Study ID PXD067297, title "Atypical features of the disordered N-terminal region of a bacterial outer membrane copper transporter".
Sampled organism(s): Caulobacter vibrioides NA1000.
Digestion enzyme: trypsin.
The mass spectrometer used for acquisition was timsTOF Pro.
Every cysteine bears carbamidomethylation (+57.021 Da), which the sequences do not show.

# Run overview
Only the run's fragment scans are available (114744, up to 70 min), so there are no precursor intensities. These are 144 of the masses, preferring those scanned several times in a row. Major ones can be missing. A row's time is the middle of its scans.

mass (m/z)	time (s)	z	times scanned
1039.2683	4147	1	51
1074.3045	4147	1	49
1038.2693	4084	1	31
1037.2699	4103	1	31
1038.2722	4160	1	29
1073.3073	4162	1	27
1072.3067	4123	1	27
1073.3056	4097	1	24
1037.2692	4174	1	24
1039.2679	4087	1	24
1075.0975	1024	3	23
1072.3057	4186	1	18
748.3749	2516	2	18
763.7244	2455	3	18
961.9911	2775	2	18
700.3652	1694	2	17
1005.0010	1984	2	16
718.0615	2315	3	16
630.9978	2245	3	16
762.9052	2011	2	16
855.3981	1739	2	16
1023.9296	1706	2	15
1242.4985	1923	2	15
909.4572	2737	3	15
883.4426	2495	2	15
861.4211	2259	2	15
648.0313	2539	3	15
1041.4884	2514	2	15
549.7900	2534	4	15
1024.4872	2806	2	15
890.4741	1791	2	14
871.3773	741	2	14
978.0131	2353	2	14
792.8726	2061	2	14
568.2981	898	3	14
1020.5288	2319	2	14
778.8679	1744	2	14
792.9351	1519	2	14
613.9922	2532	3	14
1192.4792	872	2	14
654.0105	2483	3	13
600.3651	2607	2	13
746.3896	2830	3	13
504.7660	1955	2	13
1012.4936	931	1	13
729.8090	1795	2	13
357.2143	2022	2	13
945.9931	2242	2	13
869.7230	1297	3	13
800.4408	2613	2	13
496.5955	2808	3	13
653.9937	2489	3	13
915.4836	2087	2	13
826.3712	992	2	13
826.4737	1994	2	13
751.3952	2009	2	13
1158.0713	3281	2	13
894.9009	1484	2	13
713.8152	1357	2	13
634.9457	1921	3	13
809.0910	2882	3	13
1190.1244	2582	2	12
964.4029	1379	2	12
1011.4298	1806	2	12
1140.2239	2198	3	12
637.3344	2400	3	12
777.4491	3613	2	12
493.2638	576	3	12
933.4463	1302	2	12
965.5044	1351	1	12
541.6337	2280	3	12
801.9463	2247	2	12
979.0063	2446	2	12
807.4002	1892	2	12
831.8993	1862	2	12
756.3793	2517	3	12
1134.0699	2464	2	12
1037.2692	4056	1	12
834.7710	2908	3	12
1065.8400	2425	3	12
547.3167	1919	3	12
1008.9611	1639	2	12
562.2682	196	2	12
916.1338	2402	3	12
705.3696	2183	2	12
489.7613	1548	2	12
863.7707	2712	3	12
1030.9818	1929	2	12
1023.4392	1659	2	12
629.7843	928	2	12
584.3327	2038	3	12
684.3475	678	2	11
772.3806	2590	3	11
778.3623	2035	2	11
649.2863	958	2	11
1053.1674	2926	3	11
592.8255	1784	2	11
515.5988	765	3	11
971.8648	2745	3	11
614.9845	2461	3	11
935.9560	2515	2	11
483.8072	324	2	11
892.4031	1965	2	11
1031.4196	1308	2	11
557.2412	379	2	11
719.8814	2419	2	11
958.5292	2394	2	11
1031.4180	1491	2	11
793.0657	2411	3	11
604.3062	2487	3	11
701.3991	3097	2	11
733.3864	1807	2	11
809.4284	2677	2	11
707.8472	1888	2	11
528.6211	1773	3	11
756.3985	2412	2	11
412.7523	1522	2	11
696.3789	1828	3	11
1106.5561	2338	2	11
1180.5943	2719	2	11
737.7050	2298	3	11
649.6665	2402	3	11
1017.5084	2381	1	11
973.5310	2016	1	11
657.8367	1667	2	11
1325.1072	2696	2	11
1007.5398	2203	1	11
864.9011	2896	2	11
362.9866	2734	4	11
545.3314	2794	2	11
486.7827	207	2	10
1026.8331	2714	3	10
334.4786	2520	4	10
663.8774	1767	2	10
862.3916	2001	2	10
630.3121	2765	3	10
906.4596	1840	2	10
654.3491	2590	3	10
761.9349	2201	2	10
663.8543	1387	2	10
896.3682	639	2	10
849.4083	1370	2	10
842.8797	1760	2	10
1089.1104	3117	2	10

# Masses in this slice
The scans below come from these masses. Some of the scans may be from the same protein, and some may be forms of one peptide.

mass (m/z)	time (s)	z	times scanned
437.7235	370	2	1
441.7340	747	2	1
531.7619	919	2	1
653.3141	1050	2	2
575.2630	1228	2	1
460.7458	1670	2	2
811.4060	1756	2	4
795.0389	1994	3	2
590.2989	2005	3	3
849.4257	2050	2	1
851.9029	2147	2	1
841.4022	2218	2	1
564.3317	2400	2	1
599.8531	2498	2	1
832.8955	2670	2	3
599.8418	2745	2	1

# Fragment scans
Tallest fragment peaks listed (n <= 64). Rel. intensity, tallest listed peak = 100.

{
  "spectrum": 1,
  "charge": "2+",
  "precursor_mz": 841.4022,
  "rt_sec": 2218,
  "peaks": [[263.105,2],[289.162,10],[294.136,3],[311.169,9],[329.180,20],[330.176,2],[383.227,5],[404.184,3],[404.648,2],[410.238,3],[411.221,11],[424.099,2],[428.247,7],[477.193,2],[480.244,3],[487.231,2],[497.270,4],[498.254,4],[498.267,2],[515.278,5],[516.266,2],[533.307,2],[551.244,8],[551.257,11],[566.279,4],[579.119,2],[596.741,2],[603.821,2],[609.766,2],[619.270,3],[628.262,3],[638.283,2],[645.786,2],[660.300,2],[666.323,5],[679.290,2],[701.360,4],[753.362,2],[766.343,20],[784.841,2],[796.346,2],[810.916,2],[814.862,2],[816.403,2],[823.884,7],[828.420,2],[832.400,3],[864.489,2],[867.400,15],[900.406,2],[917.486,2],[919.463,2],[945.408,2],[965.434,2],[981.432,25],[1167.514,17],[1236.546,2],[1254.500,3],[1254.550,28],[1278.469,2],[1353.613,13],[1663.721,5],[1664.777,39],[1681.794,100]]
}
Annotation:
289.162	y3
311.169	b3-H2O
329.180	b3
404.184	y4
410.238	b4-H2O
411.221	b4-NH3
428.247	b4
487.231	int VSWN
497.270	b5-H2O
498.254	b5-NH3
515.278	b5
551.257	y5
619.270	y11-NH3++
701.360	b6
766.343	y7
832.400	prec-H2O++
867.400	y8
981.432	y9
1167.514	y10
1236.546	y11-H2O
1254.550	y11
1353.613	y12
1681.794	prec
Peptide matches:
1. QSIVSWNTSQFDGGR [0.99]

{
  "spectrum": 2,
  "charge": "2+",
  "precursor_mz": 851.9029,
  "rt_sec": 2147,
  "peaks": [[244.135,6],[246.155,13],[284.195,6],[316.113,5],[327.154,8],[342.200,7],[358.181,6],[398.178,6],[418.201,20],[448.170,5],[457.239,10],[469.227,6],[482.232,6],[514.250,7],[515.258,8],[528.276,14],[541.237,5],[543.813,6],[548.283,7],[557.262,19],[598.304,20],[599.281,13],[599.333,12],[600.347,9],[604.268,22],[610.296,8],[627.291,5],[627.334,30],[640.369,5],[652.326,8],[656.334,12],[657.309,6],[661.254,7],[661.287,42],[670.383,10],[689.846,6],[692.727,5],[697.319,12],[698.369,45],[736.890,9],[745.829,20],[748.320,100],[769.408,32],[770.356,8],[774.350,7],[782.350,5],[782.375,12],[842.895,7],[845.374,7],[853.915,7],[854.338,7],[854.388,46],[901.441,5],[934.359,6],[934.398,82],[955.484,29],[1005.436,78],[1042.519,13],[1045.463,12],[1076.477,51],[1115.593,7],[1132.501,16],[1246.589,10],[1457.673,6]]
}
Annotation:
246.155	y2
342.200	b3
418.201	y4
514.250	b5
604.268	y6
627.334	b6
661.287	y7
698.369	b7
745.829	y15++
748.320	y8
769.408	b8
842.895	prec-H2O++
934.398	y9
955.484	b9
1005.436	y10
1042.519	b10
1076.477	y11
1246.589	y13
Peptide matches:
1. LVEDGLAAWSGGEGDAR [0.99]

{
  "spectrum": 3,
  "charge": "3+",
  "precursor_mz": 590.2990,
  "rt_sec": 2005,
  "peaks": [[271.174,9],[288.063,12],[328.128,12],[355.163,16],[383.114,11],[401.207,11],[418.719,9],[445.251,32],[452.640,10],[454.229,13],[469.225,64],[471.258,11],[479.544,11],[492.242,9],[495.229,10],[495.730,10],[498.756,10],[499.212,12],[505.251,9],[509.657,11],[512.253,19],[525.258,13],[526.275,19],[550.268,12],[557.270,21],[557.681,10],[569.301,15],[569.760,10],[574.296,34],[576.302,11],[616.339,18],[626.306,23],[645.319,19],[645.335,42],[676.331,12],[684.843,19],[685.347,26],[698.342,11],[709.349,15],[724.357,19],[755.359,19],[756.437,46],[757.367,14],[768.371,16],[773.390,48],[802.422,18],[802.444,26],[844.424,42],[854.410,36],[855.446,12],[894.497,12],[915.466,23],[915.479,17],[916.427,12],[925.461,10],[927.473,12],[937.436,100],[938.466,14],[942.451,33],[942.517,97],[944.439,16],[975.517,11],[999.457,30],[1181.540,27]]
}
Annotation:
355.163	int PEQ
401.207	b4
445.251	y4
454.229	int PEQV
498.756	y10-H2O++
557.270	y5-NH3
574.296	y5
645.335	y6
676.331	y13-NH3++
684.843	y13++
685.347	y13++ M+1
755.359	b7
773.390	y7
844.424	y8
854.410	b8
915.466	y9
925.461	b9
Peptide matches:
1. ADLTPEQVAAQAEAAQR [0.99]

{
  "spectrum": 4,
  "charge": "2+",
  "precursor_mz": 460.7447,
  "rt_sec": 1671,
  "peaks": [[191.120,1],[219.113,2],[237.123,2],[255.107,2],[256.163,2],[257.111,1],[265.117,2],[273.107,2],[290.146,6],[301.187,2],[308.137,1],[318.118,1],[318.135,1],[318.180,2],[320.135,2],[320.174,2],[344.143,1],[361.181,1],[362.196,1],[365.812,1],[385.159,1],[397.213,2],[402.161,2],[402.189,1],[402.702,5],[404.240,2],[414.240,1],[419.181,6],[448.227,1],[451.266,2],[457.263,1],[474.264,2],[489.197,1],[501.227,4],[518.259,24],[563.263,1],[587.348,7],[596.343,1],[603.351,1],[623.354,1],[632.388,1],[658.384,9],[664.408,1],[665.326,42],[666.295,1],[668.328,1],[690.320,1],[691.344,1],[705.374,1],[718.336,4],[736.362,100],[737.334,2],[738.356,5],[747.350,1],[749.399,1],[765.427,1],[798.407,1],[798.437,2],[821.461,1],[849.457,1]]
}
Annotation:
191.120	int AF-CO
219.113	int AF
256.163	b3
290.146	y2
318.180	int AFV
344.143	int VED
402.161	y3-NH3
419.181	y3
501.227	y4-NH3
518.259	y4
665.326	y5
736.362	y6
849.457	y7
Peptide matches:
1. AIAFVEDR [0.99]

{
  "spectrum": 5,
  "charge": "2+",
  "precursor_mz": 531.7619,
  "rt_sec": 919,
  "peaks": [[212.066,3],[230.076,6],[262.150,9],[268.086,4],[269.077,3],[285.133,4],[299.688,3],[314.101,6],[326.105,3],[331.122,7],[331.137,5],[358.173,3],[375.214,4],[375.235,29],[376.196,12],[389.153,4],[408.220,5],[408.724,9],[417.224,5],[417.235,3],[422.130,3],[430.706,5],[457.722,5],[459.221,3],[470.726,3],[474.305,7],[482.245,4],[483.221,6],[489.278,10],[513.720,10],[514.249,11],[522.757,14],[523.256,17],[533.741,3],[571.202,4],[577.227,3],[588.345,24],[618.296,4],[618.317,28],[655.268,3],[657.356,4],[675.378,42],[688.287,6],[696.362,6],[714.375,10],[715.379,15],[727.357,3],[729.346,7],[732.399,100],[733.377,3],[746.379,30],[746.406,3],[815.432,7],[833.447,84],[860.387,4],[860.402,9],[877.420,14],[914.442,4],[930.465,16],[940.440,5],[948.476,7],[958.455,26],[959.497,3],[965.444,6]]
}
Annotation:
212.066	b2-H2O
230.076	b2
262.150	y2
314.101	b3-NH3
331.122	b3
358.173	int GSNV
375.235	y3
408.220	y8-H2O++
417.224	y8++
474.305	y4
522.757	prec-H2O++
523.256	prec-NH3++
571.202	b6-H2O
588.345	y5
675.378	y6
688.287	b7
715.379	y7-NH3
732.399	y7
815.432	y8-H2O
833.447	y8
930.465	y9-H2O
948.476	y9
Peptide matches:
1. NDTGSNVLSR [0.99]

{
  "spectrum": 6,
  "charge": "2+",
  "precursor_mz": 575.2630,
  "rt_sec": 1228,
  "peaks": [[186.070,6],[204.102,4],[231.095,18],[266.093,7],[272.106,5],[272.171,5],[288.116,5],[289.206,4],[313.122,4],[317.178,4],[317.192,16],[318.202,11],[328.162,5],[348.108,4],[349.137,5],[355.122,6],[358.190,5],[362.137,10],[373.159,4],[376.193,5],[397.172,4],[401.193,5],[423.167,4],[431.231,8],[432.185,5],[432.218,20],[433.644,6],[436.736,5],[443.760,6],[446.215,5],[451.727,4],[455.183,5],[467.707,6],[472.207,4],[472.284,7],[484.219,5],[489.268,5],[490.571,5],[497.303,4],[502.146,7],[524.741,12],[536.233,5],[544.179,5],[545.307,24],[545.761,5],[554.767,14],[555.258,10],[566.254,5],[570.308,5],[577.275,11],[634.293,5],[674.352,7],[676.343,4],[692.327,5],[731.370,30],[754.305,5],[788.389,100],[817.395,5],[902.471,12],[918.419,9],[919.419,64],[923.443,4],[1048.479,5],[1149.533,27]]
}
Annotation:
231.095	b2
317.192	y3
362.137	b3
432.218	y4
524.741	y10++
545.307	y5
566.254	prec-H2O++
674.352	y6
731.370	y7
788.389	y8
919.419	y9
1048.479	y10
Peptide matches:
1. TEMGGELDAAR [0.99]

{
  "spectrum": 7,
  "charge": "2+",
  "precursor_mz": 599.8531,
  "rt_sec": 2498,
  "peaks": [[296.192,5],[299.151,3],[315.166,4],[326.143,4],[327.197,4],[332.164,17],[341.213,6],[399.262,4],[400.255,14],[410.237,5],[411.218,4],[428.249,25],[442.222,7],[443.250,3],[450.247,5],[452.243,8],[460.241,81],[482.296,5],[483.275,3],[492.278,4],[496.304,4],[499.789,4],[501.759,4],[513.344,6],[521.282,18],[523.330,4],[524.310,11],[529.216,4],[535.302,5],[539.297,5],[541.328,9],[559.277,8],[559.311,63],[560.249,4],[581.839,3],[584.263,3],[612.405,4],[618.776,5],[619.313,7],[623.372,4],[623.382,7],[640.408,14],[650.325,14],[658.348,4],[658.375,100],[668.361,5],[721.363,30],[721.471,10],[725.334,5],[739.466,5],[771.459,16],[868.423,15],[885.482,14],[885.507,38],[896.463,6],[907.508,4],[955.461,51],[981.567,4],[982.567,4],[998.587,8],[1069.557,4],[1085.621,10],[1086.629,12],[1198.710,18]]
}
Annotation:
296.192	b3-H2O
315.166	int SLN
400.255	a4
410.237	b4-H2O
411.218	b4-NH3
428.249	b4
442.222	y4-H2O
443.250	y8++
460.241	y4
499.789	y9++
523.330	b5-H2O
524.310	b5-NH3
541.328	b5
559.311	y5
612.405	a6
623.372	b6-NH3
640.408	b6
658.375	y6
721.471	b7-H2O
739.466	b7
771.459	y7
885.507	y8
981.567	y9-NH3
982.567	y9-NH3 M+1
998.587	y9
1085.621	y10
1086.629	y10 M+1
Peptide matches:
1. LSLNIVVPTDK [0.99]
Probably mixed in: MLSFAEAGFRA (2+), giving b3 332.164, y4 450.247, y5 521.282, y6 650.325, y7 721.363, y8 868.423, y9 955.461

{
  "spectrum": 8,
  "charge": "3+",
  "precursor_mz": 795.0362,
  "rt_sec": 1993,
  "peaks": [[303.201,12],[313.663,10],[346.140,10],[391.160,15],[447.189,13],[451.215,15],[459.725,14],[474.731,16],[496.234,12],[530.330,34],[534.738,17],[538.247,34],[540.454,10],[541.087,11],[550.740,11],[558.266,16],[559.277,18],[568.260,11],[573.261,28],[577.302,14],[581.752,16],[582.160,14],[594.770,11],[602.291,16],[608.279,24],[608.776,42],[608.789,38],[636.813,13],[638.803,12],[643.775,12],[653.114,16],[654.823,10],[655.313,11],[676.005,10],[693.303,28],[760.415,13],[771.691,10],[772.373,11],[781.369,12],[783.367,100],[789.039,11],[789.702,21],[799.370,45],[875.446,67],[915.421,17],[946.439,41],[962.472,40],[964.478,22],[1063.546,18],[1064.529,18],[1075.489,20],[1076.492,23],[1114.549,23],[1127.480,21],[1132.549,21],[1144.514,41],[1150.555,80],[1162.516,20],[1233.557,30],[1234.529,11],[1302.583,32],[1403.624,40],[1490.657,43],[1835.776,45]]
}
Annotation:
303.201	y3
391.160	int FEN
530.330	y5
538.247	b9++
581.752	b10++
602.291	y12-H2O++
608.279	b11-H2O++
608.776	b11-NH3++
654.823	y13++
760.415	y7
781.369	b7-H2O
789.039	prec-H2O+++
799.370	b7
875.446	y8
946.439	b8
962.472	y9
1063.546	y10
1075.489	b9
1076.492	b9 M+1
1132.549	y11-H2O
1144.514	b10-H2O
1150.555	y11
1162.516	b10
1233.557	b11
1302.583	b12-H2O
1403.624	b13-H2O
1490.657	b14-H2O
1835.776	b17-H2O
Peptide matches:
1. AIHSFENFESASTSDETLNGVK [0.99]

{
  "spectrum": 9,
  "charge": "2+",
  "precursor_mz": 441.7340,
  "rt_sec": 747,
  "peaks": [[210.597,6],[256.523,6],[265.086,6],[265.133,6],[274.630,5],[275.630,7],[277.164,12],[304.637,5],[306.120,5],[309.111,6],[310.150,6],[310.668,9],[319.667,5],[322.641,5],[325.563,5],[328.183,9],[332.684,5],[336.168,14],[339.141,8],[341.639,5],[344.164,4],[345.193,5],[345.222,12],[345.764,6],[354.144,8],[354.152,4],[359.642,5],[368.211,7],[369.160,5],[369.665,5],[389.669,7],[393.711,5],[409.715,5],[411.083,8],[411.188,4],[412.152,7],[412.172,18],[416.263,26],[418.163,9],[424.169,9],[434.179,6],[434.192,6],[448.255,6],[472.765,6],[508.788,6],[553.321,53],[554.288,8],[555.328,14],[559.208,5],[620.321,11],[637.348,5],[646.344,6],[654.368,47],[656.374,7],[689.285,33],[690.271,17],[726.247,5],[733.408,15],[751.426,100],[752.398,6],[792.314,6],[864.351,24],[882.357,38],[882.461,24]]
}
Annotation:
277.164	y5++
310.150	int THA
336.168	int PTH
345.222	y3
416.263	y4
553.321	y5
637.348	y6-NH3
654.368	y6
733.408	y7-H2O
751.426	y7
882.461	prec
Peptide matches:
1. MPTHAGLR [0.99]

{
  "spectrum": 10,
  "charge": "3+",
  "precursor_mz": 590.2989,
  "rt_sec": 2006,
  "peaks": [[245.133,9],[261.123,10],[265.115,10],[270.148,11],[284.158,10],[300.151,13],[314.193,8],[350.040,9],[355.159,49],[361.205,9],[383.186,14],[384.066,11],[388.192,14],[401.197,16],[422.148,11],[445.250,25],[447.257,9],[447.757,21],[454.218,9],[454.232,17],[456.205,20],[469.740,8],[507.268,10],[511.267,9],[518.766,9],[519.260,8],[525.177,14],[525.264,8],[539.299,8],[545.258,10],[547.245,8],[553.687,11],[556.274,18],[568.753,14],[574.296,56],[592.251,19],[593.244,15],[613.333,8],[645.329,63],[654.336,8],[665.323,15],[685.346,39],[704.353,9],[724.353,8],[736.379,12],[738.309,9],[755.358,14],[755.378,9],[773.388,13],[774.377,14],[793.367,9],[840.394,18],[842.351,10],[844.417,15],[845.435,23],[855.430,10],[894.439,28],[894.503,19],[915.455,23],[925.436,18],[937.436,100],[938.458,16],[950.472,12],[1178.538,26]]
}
Same precursor as scan 3 and at about the same time. Recurring here: scan 3's b4, b7, y4, y5, y6, y7, y8 and y9.
Annotation:
300.151	b3
355.159	int PEQ
383.186	b4-H2O
401.197	b4
445.250	y4
456.205	int TPEQ
525.264	int PEQVA
556.274	y5-H2O
574.296	y5
645.329	y6
755.358	b7
755.378	y7-H2O
773.388	y7
844.417	y8
915.455	y9
Peptide matches:
1. ADLTPEQVAAQAEAAQR [0.99]

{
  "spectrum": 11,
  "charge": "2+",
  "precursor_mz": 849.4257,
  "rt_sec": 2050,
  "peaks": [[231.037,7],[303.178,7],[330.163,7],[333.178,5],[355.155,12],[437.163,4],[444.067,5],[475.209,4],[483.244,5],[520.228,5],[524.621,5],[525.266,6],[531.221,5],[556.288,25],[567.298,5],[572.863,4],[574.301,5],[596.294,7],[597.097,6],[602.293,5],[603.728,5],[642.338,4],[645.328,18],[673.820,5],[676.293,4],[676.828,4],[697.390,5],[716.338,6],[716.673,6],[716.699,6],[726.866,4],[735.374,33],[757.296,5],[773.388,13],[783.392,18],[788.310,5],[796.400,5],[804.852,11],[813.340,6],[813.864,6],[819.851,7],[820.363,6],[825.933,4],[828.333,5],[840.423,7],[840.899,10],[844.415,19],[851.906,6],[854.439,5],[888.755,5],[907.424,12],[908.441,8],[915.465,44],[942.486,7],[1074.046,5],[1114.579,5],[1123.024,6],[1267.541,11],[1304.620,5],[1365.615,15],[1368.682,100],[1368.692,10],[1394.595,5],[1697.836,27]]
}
Relative to scan 10, the neutral mass is about 71.04 Da lighter. The peaks in common include scan 10's y5, y6, y7, y8 and y9. Shifted by that mass: that scan's b4 to 330.163 (b3 here).
Annotation:
303.178	y2
330.163	b3
525.266	int PEQVA
556.288	y5-H2O
574.301	y5
645.328	y6
726.866	y14-NH3++
735.374	y14++
773.388	y7
783.392	b7
840.423	prec-H2O++
840.899	prec-NH3++
844.415	y8
854.439	b8
908.441	b9-NH3
915.465	y9
1368.682	y13
1697.836	prec
Peptide matches:
1. DLTPEQVAAQAEAAQR [0.99]

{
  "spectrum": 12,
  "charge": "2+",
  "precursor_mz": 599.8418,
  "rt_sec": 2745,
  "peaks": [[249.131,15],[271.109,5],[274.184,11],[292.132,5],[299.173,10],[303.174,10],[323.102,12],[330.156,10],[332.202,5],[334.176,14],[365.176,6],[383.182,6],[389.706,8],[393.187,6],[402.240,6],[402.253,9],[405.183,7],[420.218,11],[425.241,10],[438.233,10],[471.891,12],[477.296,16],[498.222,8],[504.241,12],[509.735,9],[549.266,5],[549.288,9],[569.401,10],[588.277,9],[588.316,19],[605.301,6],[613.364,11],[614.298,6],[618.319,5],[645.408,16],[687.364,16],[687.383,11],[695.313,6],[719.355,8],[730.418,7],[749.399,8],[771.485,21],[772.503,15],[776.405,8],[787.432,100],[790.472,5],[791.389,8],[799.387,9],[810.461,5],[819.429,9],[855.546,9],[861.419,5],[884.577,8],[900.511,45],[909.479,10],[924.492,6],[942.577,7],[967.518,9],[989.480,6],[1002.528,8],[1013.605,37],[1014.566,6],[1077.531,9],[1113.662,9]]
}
Annotation:
274.184	y2
299.173	b3
504.241	y4
730.418	y6
787.432	y7
810.461	b8
900.511	y8
1013.605	y9
Peptide matches:
1. GQLIGLLDDVR [0.99]

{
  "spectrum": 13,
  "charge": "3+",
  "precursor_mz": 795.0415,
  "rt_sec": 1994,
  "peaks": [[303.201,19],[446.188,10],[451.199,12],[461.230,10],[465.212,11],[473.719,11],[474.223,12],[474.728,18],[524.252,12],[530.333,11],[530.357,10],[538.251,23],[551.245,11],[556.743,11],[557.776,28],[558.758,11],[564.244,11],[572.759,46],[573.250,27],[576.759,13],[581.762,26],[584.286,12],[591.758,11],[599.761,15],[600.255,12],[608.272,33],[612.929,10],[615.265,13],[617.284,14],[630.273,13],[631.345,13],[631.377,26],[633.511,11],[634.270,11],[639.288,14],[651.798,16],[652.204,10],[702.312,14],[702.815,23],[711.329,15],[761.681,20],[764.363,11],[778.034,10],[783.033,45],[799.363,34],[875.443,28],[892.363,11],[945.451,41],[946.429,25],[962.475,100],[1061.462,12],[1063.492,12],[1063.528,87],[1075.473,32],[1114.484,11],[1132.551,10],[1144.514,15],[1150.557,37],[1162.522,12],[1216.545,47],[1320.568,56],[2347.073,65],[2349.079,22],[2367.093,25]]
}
Same precursor as scan 8 and at about the same time. Shared peaks include that scan's b10, b10++, y3, y5, y8, y9, y10 and y11.
Annotation:
303.201	y3
465.212	b8-NH3++
473.719	b8++
474.223	b8++ M+1
530.333	y5
538.251	b9++
572.759	b10-H2O++
573.250	b10-NH3++
581.762	b10++
608.272	b11-H2O++
617.284	b11++
631.377	y6
651.798	b12-H2O++
702.312	b13-H2O++
702.815	b13-NH3++
711.329	b13++
799.363	b7
875.443	y8
945.451	y9-NH3
946.429	b8
962.475	y9
1063.528	y10
1075.473	b9
1132.551	y11-H2O
1144.514	b10-H2O
1150.557	y11
1162.522	b10
1216.545	b11-NH3
1320.568	b12
Peptide matches:
1. AIHSFENFESASTSDETLNGVK [0.99]

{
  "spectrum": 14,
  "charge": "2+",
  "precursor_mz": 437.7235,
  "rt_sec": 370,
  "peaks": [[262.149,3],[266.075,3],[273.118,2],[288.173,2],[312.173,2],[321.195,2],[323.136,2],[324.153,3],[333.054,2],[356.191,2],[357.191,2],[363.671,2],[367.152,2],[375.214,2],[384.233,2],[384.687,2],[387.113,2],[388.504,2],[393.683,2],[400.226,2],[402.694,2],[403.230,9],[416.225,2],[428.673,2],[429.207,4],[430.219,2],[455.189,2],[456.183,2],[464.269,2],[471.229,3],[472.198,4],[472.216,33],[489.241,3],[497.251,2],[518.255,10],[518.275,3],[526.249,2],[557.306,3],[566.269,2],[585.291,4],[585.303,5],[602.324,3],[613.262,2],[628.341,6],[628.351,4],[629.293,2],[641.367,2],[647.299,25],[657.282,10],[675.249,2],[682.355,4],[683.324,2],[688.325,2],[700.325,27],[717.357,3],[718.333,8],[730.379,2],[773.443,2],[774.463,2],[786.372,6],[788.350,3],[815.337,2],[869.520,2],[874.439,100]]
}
Annotation:
273.118	y2-NH3
324.153	y5++
357.191	b3
403.230	y3
429.207	prec-NH3++
455.189	b4-NH3
472.216	b4
518.255	y4
557.306	a5
585.303	b5
629.293	y5-H2O
647.299	y5
700.325	b6
786.372	y6-NH3
874.439	prec
Peptide matches:
1. AREDIDR [0.99]

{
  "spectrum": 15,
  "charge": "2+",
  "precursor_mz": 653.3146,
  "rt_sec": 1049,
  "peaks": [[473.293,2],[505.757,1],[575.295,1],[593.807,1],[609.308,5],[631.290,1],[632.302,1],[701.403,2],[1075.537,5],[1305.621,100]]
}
Relative to scan 6, the neutral mass is about 156.10 Da heavier. Moved by the same mass: that scan's y3 to 473.293 (y4 here), y5 to 701.403 (y6 here), y9 to 1075.537 (y10 here).
Annotation:
473.293	y4
701.403	y6
1075.537	y10
1305.621	prec
Peptide matches:
1. TEMGGELDAARR [0.90]

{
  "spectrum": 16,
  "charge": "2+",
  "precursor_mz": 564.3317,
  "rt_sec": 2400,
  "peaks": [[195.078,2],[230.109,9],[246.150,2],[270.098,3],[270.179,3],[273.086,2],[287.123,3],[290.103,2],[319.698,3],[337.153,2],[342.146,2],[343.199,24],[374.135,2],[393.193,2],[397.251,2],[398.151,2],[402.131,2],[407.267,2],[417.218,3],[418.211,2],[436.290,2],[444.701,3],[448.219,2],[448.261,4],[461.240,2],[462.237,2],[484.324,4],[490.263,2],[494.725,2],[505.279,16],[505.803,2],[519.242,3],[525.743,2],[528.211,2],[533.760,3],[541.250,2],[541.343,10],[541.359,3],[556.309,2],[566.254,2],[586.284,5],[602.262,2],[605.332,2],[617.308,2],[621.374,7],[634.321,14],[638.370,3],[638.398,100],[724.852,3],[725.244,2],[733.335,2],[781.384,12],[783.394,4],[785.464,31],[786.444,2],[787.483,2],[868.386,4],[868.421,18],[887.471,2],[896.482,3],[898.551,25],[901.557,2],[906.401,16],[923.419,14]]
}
Annotation:
230.109	b2
319.698	y6++
343.199	b3
484.324	y4
490.263	b4
541.343	y5
621.374	y6-NH3
638.398	y6
785.464	y7
898.551	y8
Peptide matches:
1. TQLFPGPIVR [0.99]

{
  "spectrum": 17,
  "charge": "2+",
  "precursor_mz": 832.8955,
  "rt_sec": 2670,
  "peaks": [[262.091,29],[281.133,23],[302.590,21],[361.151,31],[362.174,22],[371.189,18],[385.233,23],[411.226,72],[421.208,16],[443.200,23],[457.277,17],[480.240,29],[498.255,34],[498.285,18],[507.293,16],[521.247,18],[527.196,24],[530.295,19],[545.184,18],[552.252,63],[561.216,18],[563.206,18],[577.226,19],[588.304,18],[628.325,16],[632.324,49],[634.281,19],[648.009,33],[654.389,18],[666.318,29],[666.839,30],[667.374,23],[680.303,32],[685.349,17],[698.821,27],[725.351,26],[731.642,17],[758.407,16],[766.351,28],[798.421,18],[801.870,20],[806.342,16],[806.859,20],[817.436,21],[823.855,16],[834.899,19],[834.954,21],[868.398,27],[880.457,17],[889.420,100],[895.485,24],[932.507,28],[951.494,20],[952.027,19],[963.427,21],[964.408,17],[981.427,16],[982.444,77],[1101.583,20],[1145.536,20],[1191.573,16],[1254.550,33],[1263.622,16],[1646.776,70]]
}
Against scan 1, this peptide measures about 17.01 Da lighter. Recurring here: scan 1's y7, y9 and y11. Moved by the same mass: that scan's b4 to 411.226, b5 to 498.255.
Annotation:
411.226	b4
480.240	b5-H2O
498.255	b5
666.318	b6-H2O
725.351	y13-NH3++
766.351	y7
963.427	y9-H2O
964.408	y9-NH3
981.427	y9
1254.550	y11
Peptide matches:
1. (pyro)-QSIVSWNTSQFDGGR [0.90]

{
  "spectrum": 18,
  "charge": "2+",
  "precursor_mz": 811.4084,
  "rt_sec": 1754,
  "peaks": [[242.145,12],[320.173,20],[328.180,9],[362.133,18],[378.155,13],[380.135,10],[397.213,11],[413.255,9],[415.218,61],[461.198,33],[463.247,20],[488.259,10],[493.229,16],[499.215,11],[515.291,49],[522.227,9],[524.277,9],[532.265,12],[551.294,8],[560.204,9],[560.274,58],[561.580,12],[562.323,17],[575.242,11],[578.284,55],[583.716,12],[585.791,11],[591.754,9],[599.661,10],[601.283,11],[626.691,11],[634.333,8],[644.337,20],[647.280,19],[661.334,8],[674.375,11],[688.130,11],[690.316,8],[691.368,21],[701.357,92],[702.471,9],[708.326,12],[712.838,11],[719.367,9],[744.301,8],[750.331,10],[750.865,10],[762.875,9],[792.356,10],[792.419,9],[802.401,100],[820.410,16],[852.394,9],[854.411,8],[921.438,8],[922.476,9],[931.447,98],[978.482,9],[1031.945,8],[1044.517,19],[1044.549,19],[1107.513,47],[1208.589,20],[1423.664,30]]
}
Annotation:
397.213	b4-H2O
415.218	b4
493.229	int ESYL
515.291	y5
560.274	b5-H2O
578.284	b5
644.337	y6
691.368	b6
701.357	y7
792.419	a7
802.401	y8
820.410	b7
931.447	y9
978.482	b9
1044.517	y10
1107.513	b10
1423.664	y13
Peptide matches:
1. VVESYLETGEPVGSR [0.50]
2. VVESYIETGEPVGSR [0.50]

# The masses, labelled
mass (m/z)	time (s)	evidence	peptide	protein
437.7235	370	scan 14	AREDIDR	hrcA
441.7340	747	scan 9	MPTHAGLR	hrcA
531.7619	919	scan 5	NDTGSNVLSR	TonB-dependent receptor protein (A0A0H3C698)
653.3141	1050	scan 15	TEMGGELDAARR	hrcA
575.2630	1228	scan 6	TEMGGELDAAR	hrcA
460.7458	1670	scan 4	AIAFVEDR	TonB-dependent receptor protein (A0A0H3C698)
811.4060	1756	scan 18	VVESYLETGEPVGSR (I or L uncertain)	hrcA
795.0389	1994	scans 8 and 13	AIHSFENFESASTSDETLNGVK	TonB-dependent receptor protein (A0A0H3C698)
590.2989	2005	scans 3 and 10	ADLTPEQVAAQAEAAQR	TonB-dependent receptor protein (A0A0H3C698)
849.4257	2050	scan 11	DLTPEQVAAQAEAAQR	TonB-dependent receptor protein (A0A0H3C698)
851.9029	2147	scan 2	LVEDGLAAWSGGEGDAR	hrcA
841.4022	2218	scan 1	QSIVSWNTSQFDGGR	TonB-dependent receptor protein (A0A0H3C698)
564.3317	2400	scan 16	TQLFPGPIVR	hrcA
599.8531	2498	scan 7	LSLNIVVPTDK	TonB-dependent receptor protein (A0A0H3C698)
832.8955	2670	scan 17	(pyro)-QSIVSWNTSQFDGGR	TonB-dependent receptor protein (A0A0H3C698)
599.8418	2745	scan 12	GQLIGLLDDVR	hrcA

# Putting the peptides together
- Scans 1, 3, 4, 5, 7, 8, 10, 11, 13 and 17: 7 peptides of TonB-dependent receptor protein (CCNA_00224, A0A0H3C698). These scans cover residues 23-39, 96-105, 144-158, 289-310, 529-539 and 658-665 of its 681 residues.
- Scans 2, 6, 9, 12, 14, 15, 16 and 18: 8 peptides of Heat-inducible transcription repressor HrcA (hrcA, B8GXP3). These scans cover residues 2-11, 29-43, 80-87, 209-220, 229-245, 261-267 and 279-289 of its 358 residues.